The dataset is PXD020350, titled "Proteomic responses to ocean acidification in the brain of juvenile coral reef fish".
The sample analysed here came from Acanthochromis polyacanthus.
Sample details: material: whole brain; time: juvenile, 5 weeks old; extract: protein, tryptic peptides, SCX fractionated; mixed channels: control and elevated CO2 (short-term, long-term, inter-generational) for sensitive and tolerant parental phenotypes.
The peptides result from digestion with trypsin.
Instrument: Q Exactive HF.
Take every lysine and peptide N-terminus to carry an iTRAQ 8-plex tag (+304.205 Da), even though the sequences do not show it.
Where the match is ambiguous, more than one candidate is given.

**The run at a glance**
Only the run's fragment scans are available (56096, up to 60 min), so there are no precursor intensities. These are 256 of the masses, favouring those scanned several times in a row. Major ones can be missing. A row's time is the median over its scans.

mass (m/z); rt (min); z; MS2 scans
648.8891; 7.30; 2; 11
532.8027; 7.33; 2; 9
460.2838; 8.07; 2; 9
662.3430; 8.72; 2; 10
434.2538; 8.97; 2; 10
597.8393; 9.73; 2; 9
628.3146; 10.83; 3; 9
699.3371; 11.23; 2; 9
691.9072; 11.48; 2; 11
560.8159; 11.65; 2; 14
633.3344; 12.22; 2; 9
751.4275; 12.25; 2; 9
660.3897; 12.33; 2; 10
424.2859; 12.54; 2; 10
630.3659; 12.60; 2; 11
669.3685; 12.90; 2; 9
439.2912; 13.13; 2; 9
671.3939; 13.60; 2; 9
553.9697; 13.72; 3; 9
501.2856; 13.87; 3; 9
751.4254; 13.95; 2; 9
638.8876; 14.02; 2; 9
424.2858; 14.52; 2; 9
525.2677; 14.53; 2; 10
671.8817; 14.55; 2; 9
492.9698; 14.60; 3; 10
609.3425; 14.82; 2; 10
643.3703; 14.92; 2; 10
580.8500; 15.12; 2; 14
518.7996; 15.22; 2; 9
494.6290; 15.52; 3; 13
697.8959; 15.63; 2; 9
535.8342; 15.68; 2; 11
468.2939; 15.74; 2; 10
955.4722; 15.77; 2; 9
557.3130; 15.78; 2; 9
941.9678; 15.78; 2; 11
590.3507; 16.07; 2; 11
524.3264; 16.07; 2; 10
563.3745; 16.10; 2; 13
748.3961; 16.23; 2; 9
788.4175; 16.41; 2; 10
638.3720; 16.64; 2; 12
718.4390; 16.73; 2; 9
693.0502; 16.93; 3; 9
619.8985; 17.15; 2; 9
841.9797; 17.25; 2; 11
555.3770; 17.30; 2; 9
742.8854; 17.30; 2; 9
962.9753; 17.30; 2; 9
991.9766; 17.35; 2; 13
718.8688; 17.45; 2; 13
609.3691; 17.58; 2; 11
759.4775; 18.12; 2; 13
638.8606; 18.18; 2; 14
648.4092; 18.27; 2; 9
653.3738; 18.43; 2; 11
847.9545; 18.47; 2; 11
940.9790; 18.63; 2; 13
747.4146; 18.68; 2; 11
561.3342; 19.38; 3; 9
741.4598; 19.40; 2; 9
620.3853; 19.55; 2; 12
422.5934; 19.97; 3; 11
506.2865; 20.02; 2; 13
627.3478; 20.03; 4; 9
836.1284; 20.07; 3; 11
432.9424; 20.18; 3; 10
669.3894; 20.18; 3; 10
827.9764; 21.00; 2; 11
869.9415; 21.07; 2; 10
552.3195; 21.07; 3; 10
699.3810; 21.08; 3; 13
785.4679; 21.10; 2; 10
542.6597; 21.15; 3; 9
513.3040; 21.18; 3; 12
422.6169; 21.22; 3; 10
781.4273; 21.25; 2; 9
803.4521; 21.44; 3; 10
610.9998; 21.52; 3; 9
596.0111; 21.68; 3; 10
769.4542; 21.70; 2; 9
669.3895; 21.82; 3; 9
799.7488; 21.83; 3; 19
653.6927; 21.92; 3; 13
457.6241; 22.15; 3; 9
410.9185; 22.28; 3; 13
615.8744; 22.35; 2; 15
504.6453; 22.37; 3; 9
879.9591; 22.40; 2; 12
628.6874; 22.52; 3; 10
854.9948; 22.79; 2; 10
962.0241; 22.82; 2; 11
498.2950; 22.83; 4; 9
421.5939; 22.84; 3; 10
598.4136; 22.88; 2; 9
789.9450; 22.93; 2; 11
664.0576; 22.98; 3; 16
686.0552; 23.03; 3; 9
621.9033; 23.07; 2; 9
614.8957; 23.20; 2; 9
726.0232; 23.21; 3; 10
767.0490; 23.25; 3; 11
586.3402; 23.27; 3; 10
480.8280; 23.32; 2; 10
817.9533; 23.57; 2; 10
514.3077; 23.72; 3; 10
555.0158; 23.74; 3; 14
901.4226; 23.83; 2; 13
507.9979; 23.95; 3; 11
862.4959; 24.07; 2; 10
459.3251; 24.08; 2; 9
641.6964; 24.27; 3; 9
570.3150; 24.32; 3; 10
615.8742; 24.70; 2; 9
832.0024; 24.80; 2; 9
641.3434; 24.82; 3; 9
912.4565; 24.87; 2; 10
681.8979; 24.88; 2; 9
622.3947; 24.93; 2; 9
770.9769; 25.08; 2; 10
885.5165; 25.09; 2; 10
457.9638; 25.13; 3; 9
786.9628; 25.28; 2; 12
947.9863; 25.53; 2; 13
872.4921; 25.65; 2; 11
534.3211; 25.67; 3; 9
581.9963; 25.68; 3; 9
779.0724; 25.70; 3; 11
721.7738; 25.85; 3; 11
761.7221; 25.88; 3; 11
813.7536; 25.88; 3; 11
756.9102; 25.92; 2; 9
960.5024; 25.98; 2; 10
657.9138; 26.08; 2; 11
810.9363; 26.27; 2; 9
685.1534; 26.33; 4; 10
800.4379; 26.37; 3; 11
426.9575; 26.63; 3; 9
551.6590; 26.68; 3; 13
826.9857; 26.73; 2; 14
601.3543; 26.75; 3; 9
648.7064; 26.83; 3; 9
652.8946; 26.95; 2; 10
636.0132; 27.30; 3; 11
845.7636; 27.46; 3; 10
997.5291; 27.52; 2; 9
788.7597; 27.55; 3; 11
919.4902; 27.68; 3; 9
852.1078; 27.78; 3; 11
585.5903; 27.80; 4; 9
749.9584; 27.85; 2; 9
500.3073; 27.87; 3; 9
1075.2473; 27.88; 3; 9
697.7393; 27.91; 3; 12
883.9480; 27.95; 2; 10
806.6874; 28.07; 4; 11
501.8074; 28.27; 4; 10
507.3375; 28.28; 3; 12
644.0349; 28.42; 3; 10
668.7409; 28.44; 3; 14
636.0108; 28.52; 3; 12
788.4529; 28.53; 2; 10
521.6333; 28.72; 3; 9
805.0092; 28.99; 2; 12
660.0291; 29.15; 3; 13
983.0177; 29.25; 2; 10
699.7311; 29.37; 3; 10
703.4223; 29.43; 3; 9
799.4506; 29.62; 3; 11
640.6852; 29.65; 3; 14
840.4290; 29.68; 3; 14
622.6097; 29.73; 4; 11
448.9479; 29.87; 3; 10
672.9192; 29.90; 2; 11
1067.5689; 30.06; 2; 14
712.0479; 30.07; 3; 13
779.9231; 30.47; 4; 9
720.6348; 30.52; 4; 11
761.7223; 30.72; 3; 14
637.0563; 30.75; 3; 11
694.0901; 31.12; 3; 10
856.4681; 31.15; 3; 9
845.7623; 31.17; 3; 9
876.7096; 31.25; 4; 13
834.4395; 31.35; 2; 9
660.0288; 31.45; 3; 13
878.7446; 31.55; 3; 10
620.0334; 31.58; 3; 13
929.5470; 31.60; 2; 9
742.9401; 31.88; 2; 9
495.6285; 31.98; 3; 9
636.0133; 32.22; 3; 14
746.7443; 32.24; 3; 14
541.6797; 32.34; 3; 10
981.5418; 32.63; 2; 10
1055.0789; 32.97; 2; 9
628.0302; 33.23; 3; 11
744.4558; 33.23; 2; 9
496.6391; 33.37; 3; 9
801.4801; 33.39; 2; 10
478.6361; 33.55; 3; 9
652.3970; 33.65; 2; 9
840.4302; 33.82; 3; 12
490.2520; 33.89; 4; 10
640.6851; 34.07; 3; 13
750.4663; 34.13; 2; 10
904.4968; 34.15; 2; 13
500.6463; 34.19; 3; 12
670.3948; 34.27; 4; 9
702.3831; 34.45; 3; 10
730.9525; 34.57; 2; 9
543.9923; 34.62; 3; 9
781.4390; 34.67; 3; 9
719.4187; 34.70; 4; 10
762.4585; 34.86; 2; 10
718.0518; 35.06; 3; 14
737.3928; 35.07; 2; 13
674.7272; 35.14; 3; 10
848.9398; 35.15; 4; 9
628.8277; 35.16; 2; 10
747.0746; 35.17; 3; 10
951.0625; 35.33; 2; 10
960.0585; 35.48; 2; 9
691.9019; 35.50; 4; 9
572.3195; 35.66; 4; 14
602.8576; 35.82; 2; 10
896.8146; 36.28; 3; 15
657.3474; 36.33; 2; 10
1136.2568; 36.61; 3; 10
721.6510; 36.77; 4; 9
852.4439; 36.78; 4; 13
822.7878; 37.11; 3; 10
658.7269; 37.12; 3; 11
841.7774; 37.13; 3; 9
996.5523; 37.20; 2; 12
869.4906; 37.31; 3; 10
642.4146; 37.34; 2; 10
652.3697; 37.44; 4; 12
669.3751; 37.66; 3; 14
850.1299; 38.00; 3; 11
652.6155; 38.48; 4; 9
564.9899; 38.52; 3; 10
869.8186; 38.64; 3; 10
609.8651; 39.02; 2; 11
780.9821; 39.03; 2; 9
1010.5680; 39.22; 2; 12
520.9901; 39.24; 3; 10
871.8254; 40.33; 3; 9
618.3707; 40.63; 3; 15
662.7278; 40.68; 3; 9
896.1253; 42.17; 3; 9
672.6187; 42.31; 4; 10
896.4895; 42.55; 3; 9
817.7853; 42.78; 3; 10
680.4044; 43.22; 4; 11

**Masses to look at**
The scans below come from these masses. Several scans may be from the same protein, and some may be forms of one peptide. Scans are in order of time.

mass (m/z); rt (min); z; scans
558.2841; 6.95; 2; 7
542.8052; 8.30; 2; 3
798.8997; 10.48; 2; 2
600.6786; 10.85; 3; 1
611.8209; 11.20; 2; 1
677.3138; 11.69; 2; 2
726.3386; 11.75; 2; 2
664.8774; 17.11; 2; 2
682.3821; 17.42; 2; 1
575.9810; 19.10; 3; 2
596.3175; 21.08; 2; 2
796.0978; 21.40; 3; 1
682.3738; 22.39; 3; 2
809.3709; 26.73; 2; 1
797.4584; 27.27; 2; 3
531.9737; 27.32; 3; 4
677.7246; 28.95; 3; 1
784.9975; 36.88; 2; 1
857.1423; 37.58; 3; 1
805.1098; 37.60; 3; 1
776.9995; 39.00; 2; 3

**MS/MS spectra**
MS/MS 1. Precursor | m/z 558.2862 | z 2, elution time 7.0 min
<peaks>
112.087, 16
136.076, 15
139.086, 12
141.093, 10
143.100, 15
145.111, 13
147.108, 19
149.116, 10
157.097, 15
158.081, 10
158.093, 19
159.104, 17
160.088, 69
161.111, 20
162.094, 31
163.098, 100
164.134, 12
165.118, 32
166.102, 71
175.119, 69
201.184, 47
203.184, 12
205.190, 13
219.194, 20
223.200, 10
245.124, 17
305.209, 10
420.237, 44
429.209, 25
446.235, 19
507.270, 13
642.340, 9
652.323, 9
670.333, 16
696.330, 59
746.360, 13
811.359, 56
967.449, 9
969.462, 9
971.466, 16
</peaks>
Fragment ions: 175.119 is y1, 446.235 is y4, 696.330 is y6, 420.237 is b1, 507.270 is b2, 670.333 is b3, 158.093 is y1-NH3, 245.124 is y2-NH3, 429.209 is y4-NH3, 652.323 is b3-H2O, 642.340 is a3, 112.087 is imm R-NH3, 136.076 is imm Y, 305.209 is tag ion
Shortlist:
* DSYPSSR (prob. 0.95)

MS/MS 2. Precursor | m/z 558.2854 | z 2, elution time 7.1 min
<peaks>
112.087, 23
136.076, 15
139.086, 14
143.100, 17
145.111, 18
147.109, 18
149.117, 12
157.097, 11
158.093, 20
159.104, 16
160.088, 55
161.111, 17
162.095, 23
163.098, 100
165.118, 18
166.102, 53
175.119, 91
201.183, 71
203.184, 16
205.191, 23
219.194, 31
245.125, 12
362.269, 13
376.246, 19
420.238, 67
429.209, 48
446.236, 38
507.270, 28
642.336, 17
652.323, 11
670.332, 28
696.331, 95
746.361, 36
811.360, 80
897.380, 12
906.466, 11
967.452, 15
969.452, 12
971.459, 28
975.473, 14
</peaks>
Same precursor as scan 1 and at about the same time. Shared peaks include that scan's b1, b2, b3, y1, y4 and y6.
Fragment ions: 175.119 is y1, 446.236 is y4, 696.331 is y6, 420.238 is b1, 507.270 is b2, 670.332 is b3, 158.093 is y1-NH3, 245.125 is y2-NH3, 429.209 is y4-NH3, 652.323 is b3-H2O, 642.336 is a3, 112.087 is imm R-NH3, 136.076 is imm Y
Shortlist:
* DSYPSSR (prob. 0.95)

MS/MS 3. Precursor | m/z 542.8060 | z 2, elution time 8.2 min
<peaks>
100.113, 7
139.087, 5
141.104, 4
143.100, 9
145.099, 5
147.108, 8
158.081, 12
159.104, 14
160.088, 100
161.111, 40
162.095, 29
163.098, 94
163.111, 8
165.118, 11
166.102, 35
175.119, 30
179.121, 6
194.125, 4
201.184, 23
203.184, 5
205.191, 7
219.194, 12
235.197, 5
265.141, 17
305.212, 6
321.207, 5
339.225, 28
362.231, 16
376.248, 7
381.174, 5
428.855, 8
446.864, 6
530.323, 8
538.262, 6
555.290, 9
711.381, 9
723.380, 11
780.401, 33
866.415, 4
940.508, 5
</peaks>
Fragment ions: 175.119 is y1, 555.290 is y5, 723.380 is y7, 362.231 is b1, 530.323 is b3, 538.262 is y5-NH3, 305.212 is tag ion
Shortlist:
* GPAPPADR (prob. 0.90)

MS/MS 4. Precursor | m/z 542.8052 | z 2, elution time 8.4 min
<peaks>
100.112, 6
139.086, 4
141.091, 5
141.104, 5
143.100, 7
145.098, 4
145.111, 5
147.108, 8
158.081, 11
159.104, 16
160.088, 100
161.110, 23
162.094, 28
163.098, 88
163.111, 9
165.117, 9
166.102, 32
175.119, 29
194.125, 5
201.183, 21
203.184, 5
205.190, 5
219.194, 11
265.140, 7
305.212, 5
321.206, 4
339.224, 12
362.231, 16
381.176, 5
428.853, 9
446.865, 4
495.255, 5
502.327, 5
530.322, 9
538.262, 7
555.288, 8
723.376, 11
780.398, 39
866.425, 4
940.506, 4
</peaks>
The same precursor as scan 3 and at about the same time. Shared peaks include scan 3's b1, b3, y1, y5 and y7.
Fragment ions: 175.119 is y1, 555.288 is y5, 723.376 is y7, 362.231 is b1, 530.322 is b3, 538.262 is y5-NH3, 502.327 is a3, 305.212 is tag ion
Shortlist:
* GPAPPADR (prob. 0.90)

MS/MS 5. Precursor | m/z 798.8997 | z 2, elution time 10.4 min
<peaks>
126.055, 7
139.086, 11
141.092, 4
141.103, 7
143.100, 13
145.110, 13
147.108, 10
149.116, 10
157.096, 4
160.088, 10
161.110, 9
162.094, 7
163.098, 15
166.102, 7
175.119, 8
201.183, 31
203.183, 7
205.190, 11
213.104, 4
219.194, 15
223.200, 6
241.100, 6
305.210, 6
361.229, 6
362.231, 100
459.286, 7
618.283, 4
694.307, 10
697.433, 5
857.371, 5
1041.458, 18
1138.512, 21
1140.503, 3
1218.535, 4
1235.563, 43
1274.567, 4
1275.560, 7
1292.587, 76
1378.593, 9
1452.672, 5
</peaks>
Fragment ions: 175.119 is y1, 694.307 is y8, 857.371 is y9, 1041.458 is y11, 1138.512 is y12, 1235.563 is y13, 618.283 is y13++, 362.231 is b1, 459.286 is b2, 1218.535 is y13-NH3, 305.210 is tag ion
Shortlist:
* GPPPSYGGSSGSSR (prob. 0.90)

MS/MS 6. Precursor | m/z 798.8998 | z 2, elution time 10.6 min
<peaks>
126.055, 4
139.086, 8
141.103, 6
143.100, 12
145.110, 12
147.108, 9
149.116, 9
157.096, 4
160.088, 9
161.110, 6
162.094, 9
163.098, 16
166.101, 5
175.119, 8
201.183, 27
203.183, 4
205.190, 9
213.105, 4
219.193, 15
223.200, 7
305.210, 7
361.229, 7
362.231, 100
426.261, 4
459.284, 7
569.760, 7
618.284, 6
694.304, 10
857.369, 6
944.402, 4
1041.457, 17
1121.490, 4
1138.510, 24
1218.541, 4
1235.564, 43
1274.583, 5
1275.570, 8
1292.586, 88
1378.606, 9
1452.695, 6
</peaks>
The same precursor as scan 5 and at about the same time. The peaks in common include that scan's b2, y1, y8, y9, y11, y12, y13 and y13++.
Fragment ions: 175.119 is y1, 694.304 is y8, 857.369 is y9, 944.402 is y10, 1041.457 is y11, 1138.510 is y12, 569.760 is y12++, 1235.564 is y13, 618.284 is y13++, 362.231 is b1, 459.284 is b2, 1121.490 is y12-NH3, 1218.541 is y13-NH3, 305.210 is tag ion
Shortlist:
* GPPPSYGGSSGSSR (prob. 0.99)

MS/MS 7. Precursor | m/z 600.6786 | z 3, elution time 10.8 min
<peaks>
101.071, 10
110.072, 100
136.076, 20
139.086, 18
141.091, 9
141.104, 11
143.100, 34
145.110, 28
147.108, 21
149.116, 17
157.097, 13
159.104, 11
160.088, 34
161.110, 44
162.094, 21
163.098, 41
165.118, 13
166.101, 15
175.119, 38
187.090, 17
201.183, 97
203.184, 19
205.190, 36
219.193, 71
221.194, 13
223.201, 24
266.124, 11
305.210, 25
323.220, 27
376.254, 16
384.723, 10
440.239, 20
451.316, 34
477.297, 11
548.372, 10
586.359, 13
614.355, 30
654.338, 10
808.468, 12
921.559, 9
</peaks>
Fragment ions: 451.316 is y1, 808.468 is y4, 921.559 is y5, 376.254 is b1, 477.297 is b2, 614.355 is b3, 440.239 is b5++, 586.359 is a3, 101.071 is imm Q, 110.072 is imm H, 305.210 is tag ion
Shortlist:
* ATHHQIDLEK (prob. 0.99)

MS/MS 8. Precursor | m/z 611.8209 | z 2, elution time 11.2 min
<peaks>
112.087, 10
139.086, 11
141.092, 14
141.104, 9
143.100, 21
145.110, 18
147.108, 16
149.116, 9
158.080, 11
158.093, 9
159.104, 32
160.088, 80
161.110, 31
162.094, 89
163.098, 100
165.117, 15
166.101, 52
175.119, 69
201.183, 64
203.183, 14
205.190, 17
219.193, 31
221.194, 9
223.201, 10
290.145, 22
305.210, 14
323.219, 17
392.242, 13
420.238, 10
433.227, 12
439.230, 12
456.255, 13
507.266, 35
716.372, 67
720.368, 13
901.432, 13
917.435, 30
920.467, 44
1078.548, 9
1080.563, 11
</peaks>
Fragment ions: 175.119 is y1, 456.255 is y4, 716.372 is y6, 392.242 is b1, 507.266 is b2, 158.093 is y1-NH3, 439.230 is y4-NH3, 112.087 is imm R-NH3, 305.210 is tag ion
Shortlist:
* SDPYPPSR (prob. 0.98)

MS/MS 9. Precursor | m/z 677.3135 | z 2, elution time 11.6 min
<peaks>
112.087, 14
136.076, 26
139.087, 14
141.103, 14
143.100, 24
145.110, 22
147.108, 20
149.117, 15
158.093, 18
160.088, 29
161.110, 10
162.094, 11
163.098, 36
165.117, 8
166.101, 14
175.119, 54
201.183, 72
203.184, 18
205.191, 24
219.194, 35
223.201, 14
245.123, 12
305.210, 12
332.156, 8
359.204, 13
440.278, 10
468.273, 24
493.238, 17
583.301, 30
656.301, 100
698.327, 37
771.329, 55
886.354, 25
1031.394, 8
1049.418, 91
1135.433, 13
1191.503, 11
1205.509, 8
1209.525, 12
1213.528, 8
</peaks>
Fragment ions: 175.119 is y1, 493.238 is y5, 656.301 is y6, 771.329 is y7, 886.354 is y8, 468.273 is b1, 583.301 is b2, 698.327 is b3, 158.093 is y1-NH3, 245.123 is y2-NH3, 332.156 is y3-NH3, 440.278 is a1, 112.087 is imm R-NH3, 136.076 is imm Y
Shortlist:
* YDDYGSSSR (prob. 0.99)

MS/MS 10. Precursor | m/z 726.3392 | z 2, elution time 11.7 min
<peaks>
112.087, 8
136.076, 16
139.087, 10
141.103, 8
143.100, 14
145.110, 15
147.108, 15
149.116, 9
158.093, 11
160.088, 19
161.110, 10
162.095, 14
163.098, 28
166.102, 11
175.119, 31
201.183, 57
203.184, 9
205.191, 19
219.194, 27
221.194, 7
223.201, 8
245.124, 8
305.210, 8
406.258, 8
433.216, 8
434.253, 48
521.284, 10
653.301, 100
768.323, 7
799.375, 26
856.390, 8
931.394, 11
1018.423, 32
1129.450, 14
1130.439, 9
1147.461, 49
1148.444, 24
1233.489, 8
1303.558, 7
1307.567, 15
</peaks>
Fragment ions: 175.119 is y1, 433.216 is y4, 653.301 is y6, 768.323 is y7, 931.394 is y8, 1018.423 is y9, 434.253 is b1, 521.284 is b2, 799.375 is b4, 856.390 is b5, 158.093 is y1-NH3, 245.124 is y2-NH3, 406.258 is a1, 112.087 is imm R-NH3, 136.076 is imm Y, 305.210 is tag ion
Shortlist:
* ESYDGYGNSR (prob. 0.99)

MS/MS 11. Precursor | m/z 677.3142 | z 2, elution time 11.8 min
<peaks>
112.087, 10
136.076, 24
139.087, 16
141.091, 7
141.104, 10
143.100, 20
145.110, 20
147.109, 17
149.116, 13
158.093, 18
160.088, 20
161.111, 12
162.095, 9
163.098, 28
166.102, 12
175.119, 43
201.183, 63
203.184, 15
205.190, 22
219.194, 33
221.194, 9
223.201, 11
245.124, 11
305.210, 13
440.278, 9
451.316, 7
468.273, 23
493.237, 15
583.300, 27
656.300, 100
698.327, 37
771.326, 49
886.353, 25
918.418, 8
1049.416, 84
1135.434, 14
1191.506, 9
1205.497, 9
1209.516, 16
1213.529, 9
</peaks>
The same precursor as scan 9 and at about the same time. Shared peaks include that scan's b1, b2, b3, y1, y5, y6, y7 and y8.
Fragment ions: 175.119 is y1, 493.237 is y5, 656.300 is y6, 771.326 is y7, 886.353 is y8, 468.273 is b1, 583.300 is b2, 698.327 is b3, 918.418 is b5, 158.093 is y1-NH3, 245.124 is y2-NH3, 440.278 is a1, 112.087 is imm R-NH3, 136.076 is imm Y, 305.210 is tag ion
Shortlist:
* YDDYGSSSR (prob. 0.99)

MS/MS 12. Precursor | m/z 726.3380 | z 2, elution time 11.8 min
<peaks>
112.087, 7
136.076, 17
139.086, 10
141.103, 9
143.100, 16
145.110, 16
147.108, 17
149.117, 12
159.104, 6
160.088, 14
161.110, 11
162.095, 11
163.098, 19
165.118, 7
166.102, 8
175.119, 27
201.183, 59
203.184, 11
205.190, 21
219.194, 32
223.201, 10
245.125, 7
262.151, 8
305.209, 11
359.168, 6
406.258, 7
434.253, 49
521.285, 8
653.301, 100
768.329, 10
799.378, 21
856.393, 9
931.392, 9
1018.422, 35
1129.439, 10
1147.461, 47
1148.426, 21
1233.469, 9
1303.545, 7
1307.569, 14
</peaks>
Same precursor as scan 10 and at about the same time. Shared peaks include scan 10's b2, b4, b5, y1, y6, y7, y8 and y9.
Fragment ions: 175.119 is y1, 262.151 is y2, 653.301 is y6, 768.329 is y7, 931.392 is y8, 1018.422 is y9, 434.253 is b1, 521.285 is b2, 799.378 is b4, 856.393 is b5, 245.125 is y2-NH3, 359.168 is y3-NH3, 406.258 is a1, 112.087 is imm R-NH3, 136.076 is imm Y
Shortlist:
* ESYDGYGNSR (prob. 0.99)

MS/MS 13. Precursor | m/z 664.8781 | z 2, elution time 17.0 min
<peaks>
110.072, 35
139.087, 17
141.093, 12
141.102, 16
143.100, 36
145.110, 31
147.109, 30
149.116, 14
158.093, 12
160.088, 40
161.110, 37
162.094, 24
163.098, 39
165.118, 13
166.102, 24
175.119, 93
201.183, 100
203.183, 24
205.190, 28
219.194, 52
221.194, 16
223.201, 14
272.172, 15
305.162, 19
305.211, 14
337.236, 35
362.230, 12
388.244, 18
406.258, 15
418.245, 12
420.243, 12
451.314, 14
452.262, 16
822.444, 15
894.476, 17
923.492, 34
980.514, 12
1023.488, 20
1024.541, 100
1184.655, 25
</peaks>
Fragment ions: 175.119 is y1, 822.444 is y7, 923.492 is y8, 406.258 is b1, 894.476 is b6, 158.093 is y1-NH3, 305.162 is y2-NH3, 418.245 is y3-NH3, 305.211 is tag ion
Shortlist:
* TTTSQAIFR (prob. 0.99)

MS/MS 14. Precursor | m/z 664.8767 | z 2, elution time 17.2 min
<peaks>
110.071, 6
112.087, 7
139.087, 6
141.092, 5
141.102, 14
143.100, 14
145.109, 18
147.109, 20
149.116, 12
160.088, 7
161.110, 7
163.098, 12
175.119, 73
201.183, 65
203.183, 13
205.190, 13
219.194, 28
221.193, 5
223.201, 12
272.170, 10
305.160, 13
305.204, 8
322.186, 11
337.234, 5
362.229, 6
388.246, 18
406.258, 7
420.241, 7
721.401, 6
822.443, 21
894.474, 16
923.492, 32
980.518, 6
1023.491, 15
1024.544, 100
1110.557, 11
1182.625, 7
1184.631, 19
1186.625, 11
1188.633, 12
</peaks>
Same precursor as scan 13 and at about the same time. Recurring here: that scan's b1, b6, y1, y7 and y8.
Fragment ions: 175.119 is y1, 322.186 is y2, 721.401 is y6, 822.443 is y7, 923.492 is y8, 406.258 is b1, 894.474 is b6, 305.160 is y2-NH3, 112.087 is imm R-NH3
Shortlist:
* TTTSQAIFR (prob. 0.99)

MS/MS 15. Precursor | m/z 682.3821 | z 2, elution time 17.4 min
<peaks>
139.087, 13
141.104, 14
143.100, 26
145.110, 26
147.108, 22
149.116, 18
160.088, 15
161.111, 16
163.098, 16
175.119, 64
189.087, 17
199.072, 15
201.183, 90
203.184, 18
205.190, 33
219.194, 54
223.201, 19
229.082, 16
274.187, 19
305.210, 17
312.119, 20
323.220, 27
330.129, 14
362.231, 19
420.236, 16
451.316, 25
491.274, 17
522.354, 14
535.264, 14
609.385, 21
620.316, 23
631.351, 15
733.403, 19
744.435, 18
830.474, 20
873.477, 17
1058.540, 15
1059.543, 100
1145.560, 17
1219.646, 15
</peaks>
Fragment ions: 175.119 is y1, 631.351 is y6, 744.435 is y7, 873.477 is y8, 362.231 is b1, 491.274 is b2, 620.316 is b3, 733.403 is b4, 305.210 is tag ion
Shortlist:
* GEEILSGAQR (prob. 0.90)

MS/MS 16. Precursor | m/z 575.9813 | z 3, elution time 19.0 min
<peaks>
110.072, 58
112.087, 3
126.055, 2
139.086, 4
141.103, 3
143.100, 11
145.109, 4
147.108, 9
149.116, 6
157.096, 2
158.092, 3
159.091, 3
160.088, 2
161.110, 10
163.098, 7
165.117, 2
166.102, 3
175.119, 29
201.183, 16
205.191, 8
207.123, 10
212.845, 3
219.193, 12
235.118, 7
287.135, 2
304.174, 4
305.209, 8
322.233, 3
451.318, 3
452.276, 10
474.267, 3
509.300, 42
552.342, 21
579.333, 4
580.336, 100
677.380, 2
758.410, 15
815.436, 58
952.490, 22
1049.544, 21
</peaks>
Fragment ions: 175.119 is y1, 474.267 is y4, 758.410 is y8, 815.436 is y9, 952.490 is y10, 1049.544 is y11, 452.276 is b1, 509.300 is b2, 580.336 is b3, 677.380 is b4, 158.092 is y1-NH3, 287.135 is y2-NH3, 552.342 is a3, 207.123 is int PH-CO, 235.118 is int PH, 110.072 is imm H, 112.087 is imm R-NH3, 305.209 is tag ion
Shortlist:
* FGAPPHGGGGIGLER (prob. 0.99)

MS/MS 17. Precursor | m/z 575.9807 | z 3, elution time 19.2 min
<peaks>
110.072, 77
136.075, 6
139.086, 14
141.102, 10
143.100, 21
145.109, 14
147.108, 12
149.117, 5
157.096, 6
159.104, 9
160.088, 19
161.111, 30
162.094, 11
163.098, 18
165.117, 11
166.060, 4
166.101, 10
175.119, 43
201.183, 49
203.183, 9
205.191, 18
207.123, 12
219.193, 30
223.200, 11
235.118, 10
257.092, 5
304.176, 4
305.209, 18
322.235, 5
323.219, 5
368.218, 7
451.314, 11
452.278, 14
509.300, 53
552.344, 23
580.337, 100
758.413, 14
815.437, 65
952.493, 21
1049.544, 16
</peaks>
Same precursor as scan 16 and at about the same time. Recurring here: scan 16's b1, b2, b3, y1, y8, y9, y10 and y11.
Fragment ions: 175.119 is y1, 758.413 is y8, 815.437 is y9, 952.493 is y10, 1049.544 is y11, 452.278 is b1, 509.300 is b2, 580.337 is b3, 552.344 is a3, 207.123 is int PH-CO, 235.118 is int PH, 110.072 is imm H, 305.209 is tag ion
Shortlist:
* FGAPPHGGGGIGLER (prob. 0.99)

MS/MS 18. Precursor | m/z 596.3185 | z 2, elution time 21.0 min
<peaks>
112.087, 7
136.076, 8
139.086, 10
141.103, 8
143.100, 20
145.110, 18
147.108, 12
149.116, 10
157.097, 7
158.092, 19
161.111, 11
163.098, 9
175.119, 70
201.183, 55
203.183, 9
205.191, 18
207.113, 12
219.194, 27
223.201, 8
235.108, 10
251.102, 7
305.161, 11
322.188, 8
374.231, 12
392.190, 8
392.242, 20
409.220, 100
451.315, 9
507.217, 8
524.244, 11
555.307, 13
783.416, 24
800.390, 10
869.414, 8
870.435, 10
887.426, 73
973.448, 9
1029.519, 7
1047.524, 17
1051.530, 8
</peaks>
Fragment ions: 175.119 is y1, 322.188 is y2, 409.220 is y3, 524.244 is y4, 800.390 is y6, 392.242 is b1, 555.307 is b2, 783.416 is b4, 158.092 is y1-NH3, 305.161 is y2-NH3, 392.190 is y3-NH3, 507.217 is y4-NH3, 207.113 is int SF-CO, 235.108 is int SF, 112.087 is imm R-NH3, 136.076 is imm Y
Shortlist:
* SYIDSFR (prob. 0.99)

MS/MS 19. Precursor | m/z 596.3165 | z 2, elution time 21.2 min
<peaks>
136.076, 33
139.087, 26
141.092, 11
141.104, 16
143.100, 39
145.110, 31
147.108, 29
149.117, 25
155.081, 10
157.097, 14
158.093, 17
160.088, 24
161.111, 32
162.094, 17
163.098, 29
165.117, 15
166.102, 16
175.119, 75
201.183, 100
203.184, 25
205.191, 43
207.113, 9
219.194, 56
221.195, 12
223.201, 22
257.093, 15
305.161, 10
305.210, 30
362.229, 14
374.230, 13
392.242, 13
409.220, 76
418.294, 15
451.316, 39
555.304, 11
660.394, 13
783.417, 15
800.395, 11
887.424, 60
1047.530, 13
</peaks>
The same precursor as scan 18 and at about the same time. The peaks in common include that scan's b1, b2, b4, y1, y3 and y6.
Fragment ions: 175.119 is y1, 409.220 is y3, 800.395 is y6, 392.242 is b1, 555.304 is b2, 783.417 is b4, 158.093 is y1-NH3, 305.161 is y2-NH3, 136.076 is imm Y, 305.210 is tag ion
Shortlist:
* SYIDSFR (prob. 0.90)

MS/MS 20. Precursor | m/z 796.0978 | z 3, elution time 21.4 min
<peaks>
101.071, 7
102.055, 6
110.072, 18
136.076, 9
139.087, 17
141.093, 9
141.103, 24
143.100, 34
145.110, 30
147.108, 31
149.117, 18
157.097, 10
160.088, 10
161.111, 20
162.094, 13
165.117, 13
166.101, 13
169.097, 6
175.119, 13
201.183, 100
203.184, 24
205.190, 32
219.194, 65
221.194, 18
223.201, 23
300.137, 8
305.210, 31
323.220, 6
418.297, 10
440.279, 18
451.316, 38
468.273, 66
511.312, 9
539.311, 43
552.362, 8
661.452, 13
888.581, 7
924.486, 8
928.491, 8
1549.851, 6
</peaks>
Fragment ions: 451.316 is y1, 661.452 is y3, 888.581 is y5, 924.486 is y14++, 468.273 is b1, 539.311 is b2, 440.279 is a1, 511.312 is a2, 300.137 is int APM, 102.055 is imm E, 136.076 is imm Y, 305.210 is tag ion
Shortlist:
* YAPMASEDTVEARPLK (prob. 0.90)

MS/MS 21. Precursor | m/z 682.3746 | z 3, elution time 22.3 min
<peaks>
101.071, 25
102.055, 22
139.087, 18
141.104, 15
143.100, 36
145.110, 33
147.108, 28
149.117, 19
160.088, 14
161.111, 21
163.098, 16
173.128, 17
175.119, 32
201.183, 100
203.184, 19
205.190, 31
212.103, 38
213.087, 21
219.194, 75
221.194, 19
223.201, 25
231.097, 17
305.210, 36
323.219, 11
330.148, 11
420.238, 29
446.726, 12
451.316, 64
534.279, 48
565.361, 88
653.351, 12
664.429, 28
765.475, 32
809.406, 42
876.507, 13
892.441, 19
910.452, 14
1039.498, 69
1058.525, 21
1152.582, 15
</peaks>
Fragment ions: 451.316 is y1, 565.361 is y2, 664.429 is y3, 765.475 is y4, 420.238 is b1, 534.279 is b2, 809.406 is b4, 910.452 is b5, 1039.498 is b6, 1152.582 is b7, 876.507 is y5-NH3, 892.441 is b5-H2O, 653.351 is a3, 101.071 is imm Q, 102.055 is imm E, 305.210 is tag ion
Shortlist:
* DNFQTEIQTVNK (prob. 0.99)

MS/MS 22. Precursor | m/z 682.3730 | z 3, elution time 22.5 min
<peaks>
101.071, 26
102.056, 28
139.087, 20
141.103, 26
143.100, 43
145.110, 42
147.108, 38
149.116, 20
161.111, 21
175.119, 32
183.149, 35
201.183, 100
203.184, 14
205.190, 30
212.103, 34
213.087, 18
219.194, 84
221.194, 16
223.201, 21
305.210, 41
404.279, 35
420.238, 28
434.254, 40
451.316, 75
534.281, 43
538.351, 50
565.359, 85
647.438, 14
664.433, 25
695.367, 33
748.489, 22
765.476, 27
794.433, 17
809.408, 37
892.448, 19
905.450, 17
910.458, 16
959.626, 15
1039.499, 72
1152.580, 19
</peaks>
Same precursor as scan 21 and at about the same time. Shared peaks include scan 21's b4, b5, b6, b7, y1, y2, y3 and y4.
Fragment ions: 451.316 is y1, 565.359 is y2, 664.433 is y3, 765.476 is y4, 420.238 is b1, 534.281 is b2, 809.408 is b4, 910.458 is b5, 1039.499 is b6, 1152.580 is b7, 892.448 is b5-H2O, 101.071 is imm Q, 102.056 is imm E, 305.210 is tag ion
Shortlist:
* DNFQTEIQTVNK (prob. 0.99)

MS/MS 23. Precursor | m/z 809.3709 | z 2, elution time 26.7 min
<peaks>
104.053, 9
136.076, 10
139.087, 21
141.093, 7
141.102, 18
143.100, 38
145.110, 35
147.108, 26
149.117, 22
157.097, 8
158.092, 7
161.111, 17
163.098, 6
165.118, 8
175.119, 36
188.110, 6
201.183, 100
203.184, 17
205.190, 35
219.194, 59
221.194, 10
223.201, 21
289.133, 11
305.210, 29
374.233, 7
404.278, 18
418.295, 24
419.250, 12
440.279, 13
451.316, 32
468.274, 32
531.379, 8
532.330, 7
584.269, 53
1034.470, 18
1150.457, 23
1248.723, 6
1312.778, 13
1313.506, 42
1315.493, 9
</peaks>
Fragment ions: 175.119 is y1, 584.269 is y4, 1150.457 is y9, 468.274 is b1, 1034.470 is b6, 158.092 is y1-NH3, 289.133 is y2-NH3, 440.279 is a1, 104.053 is imm M, 136.076 is imm Y, 305.210 is tag ion
Shortlist:
* YSNSYDMFMR (prob. 0.90)

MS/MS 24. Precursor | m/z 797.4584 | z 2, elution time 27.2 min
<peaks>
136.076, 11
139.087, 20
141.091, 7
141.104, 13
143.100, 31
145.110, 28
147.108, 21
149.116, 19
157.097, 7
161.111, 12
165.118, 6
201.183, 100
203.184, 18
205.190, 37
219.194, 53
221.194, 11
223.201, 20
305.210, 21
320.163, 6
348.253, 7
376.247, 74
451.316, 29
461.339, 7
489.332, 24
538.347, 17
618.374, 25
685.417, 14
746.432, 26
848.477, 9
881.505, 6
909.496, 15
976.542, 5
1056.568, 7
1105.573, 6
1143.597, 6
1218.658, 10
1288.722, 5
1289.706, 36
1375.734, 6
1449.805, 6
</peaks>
Fragment ions: 451.316 is y1, 538.347 is y2, 685.417 is y3, 848.477 is y4, 976.542 is y5, 1105.573 is y6, 1218.658 is y7, 376.247 is b1, 489.332 is b2, 618.374 is b3, 746.432 is b4, 909.496 is b5, 1056.568 is b6, 1143.597 is b7, 348.253 is a1, 461.339 is a2, 881.505 is a5, 136.076 is imm Y, 305.210 is tag ion
Shortlist:
* ALEQYFSK (prob. 0.99)

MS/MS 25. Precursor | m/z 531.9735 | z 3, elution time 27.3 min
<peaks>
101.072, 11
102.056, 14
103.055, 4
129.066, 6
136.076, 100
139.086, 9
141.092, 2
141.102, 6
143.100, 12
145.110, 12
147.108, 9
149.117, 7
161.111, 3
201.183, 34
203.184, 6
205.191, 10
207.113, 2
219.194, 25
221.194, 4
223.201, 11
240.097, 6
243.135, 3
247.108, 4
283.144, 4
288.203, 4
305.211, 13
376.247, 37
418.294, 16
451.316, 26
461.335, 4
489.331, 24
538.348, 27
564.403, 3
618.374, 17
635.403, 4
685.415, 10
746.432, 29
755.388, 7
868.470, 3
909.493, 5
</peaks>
Same neutral mass as scan 24, in a different charge state and at about the same time. Shared peaks include scan 24's b1, b2, b3, b4, b5, y1, y2 and y3.
Fragment ions: 451.316 is y1, 538.348 is y2, 685.415 is y3, 376.247 is b1, 489.331 is b2, 618.374 is b3, 746.432 is b4, 909.493 is b5, 461.335 is a2, 243.135 is int LE, 101.072 is imm Q, 102.056 is imm E, 136.076 is imm Y, 305.211 is tag ion
Shortlist:
* ALEQYFSK (prob. 0.99)

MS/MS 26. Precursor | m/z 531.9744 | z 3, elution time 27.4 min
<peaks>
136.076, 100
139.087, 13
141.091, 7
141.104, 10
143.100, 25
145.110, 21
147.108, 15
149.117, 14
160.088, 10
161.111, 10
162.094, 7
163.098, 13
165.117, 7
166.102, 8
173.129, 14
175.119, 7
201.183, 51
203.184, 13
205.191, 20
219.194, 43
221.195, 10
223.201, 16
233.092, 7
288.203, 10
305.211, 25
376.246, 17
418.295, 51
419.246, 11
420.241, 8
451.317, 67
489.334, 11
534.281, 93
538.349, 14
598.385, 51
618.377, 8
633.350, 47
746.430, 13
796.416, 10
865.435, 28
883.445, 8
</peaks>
The same neutral mass as scan 24, at another charge and at about the same time. Recurring here: that scan's b1, b2, b3, b4, y1 and y2.
Fragment ions: 451.317 is y1, 538.349 is y2, 376.246 is b1, 489.334 is b2, 618.377 is b3, 746.430 is b4, 136.076 is imm Y, 305.211 is tag ion
Shortlist:
* ALEQYFSK (prob. 0.99)

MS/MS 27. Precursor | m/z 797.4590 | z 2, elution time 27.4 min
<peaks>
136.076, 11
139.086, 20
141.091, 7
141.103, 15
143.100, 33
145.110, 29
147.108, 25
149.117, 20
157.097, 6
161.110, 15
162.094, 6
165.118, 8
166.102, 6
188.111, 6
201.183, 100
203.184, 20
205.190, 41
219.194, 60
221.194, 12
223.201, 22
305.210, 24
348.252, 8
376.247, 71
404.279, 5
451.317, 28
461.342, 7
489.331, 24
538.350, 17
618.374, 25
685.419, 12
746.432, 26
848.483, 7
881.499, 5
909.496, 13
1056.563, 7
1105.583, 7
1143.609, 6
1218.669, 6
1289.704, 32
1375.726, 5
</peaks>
The same precursor as scan 24 and at about the same time. Recurring here: that scan's b6, b7, y1, y2, y3, y4, y6 and y7.
Fragment ions: 451.317 is y1, 538.350 is y2, 685.419 is y3, 848.483 is y4, 1105.583 is y6, 1218.669 is y7, 376.247 is b1, 489.331 is b2, 618.374 is b3, 746.432 is b4, 909.496 is b5, 1056.563 is b6, 1143.609 is b7, 348.252 is a1, 461.342 is a2, 881.499 is a5, 136.076 is imm Y, 305.210 is tag ion
Shortlist:
* ALEQYFSK (prob. 0.99)

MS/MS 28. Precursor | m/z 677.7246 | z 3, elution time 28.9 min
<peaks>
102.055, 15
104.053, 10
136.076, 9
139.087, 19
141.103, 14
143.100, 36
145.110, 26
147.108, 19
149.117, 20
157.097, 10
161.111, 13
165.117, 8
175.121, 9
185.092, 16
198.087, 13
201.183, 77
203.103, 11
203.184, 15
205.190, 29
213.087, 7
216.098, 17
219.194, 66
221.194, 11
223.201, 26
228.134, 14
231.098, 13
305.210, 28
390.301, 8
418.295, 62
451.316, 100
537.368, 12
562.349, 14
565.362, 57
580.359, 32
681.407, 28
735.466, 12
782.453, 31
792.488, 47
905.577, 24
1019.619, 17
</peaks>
Fragment ions: 451.316 is y1, 580.359 is y2, 681.407 is y3, 782.453 is y4, 418.295 is b1, 565.362 is b2, 735.466 is b4, 792.488 is b5, 905.577 is b6, 1019.619 is b7, 562.349 is y2-H2O, 390.301 is a1, 537.368 is a2, 185.092 is int TT-H2O, 198.087 is int NT-H2O, 203.103 is int TT, 213.087 is int TE-H2O, 216.098 is int NT, 228.134 is int LN, 231.098 is int TE, 102.055 is imm E, 305.210 is tag ion
Shortlist:
* LFIGGLNTETTEK (prob. 0.99)

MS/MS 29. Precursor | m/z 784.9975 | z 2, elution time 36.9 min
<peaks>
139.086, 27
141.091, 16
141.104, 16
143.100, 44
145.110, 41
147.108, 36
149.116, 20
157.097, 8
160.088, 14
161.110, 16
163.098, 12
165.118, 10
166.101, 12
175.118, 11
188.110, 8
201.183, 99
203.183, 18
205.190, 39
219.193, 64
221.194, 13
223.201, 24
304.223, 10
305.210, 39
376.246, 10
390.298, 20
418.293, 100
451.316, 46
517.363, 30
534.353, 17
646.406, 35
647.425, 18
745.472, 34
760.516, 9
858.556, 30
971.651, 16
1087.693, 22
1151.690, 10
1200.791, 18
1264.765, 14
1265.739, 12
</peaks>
Fragment ions: 451.316 is y1, 1151.690 is y7, 418.293 is b1, 517.363 is b2, 646.406 is b3, 745.472 is b4, 858.556 is b5, 971.651 is b6, 534.353 is y2-CH4SO, 760.516 is y4-CH4SO, 1087.693 is y7-CH4SO, 390.298 is a1, 305.210 is tag ion
Shortlist:
* IVEVLLM[+15.9949]K (prob. 0.99)

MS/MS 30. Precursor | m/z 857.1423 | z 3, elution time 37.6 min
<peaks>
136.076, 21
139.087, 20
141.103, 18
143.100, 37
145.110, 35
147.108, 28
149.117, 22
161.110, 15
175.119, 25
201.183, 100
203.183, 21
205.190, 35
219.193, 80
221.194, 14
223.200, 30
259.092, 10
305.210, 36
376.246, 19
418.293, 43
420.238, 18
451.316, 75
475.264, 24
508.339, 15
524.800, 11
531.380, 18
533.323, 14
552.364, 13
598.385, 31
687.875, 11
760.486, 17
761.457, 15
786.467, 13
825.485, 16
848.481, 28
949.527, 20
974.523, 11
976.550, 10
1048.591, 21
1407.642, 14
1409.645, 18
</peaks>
Fragment ions: 451.316 is y1, 598.385 is y2, 761.457 is y3, 848.481 is y4, 1048.591 is y6, 524.800 is y6++, 418.293 is b1, 531.380 is b2, 760.486 is b5, 976.550 is b7, 136.076 is imm Y, 305.210 is tag ion
Shortlist:
* IISAASEGGANVFTVSYFK (prob. 0.98)

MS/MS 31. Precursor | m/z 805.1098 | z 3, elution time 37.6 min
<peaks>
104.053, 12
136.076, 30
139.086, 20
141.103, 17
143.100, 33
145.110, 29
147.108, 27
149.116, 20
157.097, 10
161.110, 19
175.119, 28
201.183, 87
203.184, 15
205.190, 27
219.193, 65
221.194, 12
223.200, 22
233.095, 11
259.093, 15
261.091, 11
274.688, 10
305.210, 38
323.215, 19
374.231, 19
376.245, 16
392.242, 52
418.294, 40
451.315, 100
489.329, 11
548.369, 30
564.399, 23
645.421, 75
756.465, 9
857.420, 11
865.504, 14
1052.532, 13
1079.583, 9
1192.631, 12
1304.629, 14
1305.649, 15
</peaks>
Fragment ions: none made
Shortlist: unidentified

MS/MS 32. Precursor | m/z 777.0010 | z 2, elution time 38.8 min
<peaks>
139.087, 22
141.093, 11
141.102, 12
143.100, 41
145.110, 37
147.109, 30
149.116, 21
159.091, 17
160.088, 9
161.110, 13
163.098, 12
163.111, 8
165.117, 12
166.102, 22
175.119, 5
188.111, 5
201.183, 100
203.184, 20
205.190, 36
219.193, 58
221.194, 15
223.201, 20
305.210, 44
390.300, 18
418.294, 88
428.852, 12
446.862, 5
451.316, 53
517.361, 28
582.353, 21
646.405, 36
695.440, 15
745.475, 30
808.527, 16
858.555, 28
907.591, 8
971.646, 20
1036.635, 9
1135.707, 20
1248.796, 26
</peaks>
Relative to scan 29, the neutral mass is about 15.99 Da lighter. Recurring here: that scan's b1, b2, b3, b4, b5, b6 and y1. Moved by the same mass: that scan's y7 to 1135.707.
Fragment ions: 451.316 is y1, 582.353 is y2, 695.440 is y3, 808.527 is y4, 907.591 is y5, 1036.635 is y6, 1135.707 is y7, 418.294 is b1, 517.361 is b2, 646.405 is b3, 745.475 is b4, 858.555 is b5, 971.646 is b6, 390.300 is a1, 305.210 is tag ion
Shortlist:
* IVEVLLMK (prob. 0.99)

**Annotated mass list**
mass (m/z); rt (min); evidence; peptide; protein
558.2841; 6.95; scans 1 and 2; DSYPSSR; RNA binding motif protein X-linked (A0A3Q1ELW0)
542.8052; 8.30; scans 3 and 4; GPAPPADR; RNA binding motif protein X-linked (A0A3Q1ELW0)
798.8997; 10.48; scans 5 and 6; GPPPSYGGSSGSSR; RNA binding motif protein X-linked (A0A3Q1ELW0)
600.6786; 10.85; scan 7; ATHHQIDLEK; Aspartate--tRNA ligase, cytoplasmic (A0A3Q1FG45)
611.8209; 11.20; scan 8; SDPYPPSR; RNA binding motif protein X-linked (A0A3Q1ELW0)
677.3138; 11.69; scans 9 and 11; YDDYGSSSR; RNA binding motif protein X-linked (A0A3Q1ELW0)
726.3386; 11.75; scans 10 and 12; ESYDGYGNSR; RNA binding motif protein X-linked (A0A3Q1ELW0)
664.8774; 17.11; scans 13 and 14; TTTSQAIFR; Aspartate--tRNA ligase, cytoplasmic (A0A3Q1FG45)
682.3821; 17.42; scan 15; GEEILSGAQR; Aspartate--tRNA ligase, cytoplasmic (A0A3Q1FG45)
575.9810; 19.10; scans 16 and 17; FGAPPHGGGGIGLER; Aspartate--tRNA ligase, cytoplasmic (A0A3Q1FG45)
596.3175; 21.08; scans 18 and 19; SYIDSFR; Aspartate--tRNA ligase, cytoplasmic (A0A3Q1FG45)
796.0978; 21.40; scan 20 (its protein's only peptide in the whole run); YAPMASEDTVEARPLK; Transporter (A0A3Q1EUR5) (rests on one peptide)
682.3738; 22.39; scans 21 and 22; DNFQTEIQTVNK; Aspartate--tRNA ligase, cytoplasmic (A0A3Q1FG45)
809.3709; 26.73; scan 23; YSNSYDMFMR; Aspartate--tRNA ligase, cytoplasmic (A0A3Q1FG45)
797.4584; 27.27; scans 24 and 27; ALEQYFSK; RNA binding motif protein X-linked (A0A3Q1ELW0)
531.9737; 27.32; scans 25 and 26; ALEQYFSK; RNA binding motif protein X-linked (A0A3Q1ELW0)
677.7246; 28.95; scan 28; LFIGGLNTETTEK; RNA binding motif protein X-linked (A0A3Q1ELW0)
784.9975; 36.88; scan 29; IVEVLLM[+15.9949]K; RNA binding motif protein X-linked (A0A3Q1ELW0)
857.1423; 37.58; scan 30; IISAASEGGANVFTVSYFK; Aspartate--tRNA ligase, cytoplasmic (A0A3Q1FG45)
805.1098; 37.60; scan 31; unassigned; -
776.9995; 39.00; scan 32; IVEVLLMK; RNA binding motif protein X-linked (A0A3Q1ELW0)

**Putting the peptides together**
- Scans 1, 2, 3, 4, 5, 6, 8, 9, 10, 11, 12, 24, 25, 26, 27, 28, 29 and 32: 9 peptides of RNA binding motif protein X-linked (A0A3Q1ELW0). These scans cover residues 10-30, 34-41, 280-289, 296-318, 325-339 and 349-356 of its 390 residues.
- Scans 7, 13, 14, 15, 16, 17, 18, 19, 21, 22, 23 and 30: 8 peptides of Aspartate--tRNA ligase, cytoplasmic (A0A3Q1FG45). These scans cover residues 219-227, 253-271, 349-360, 442-461, 472-481 and 484-505 of its 531 residues.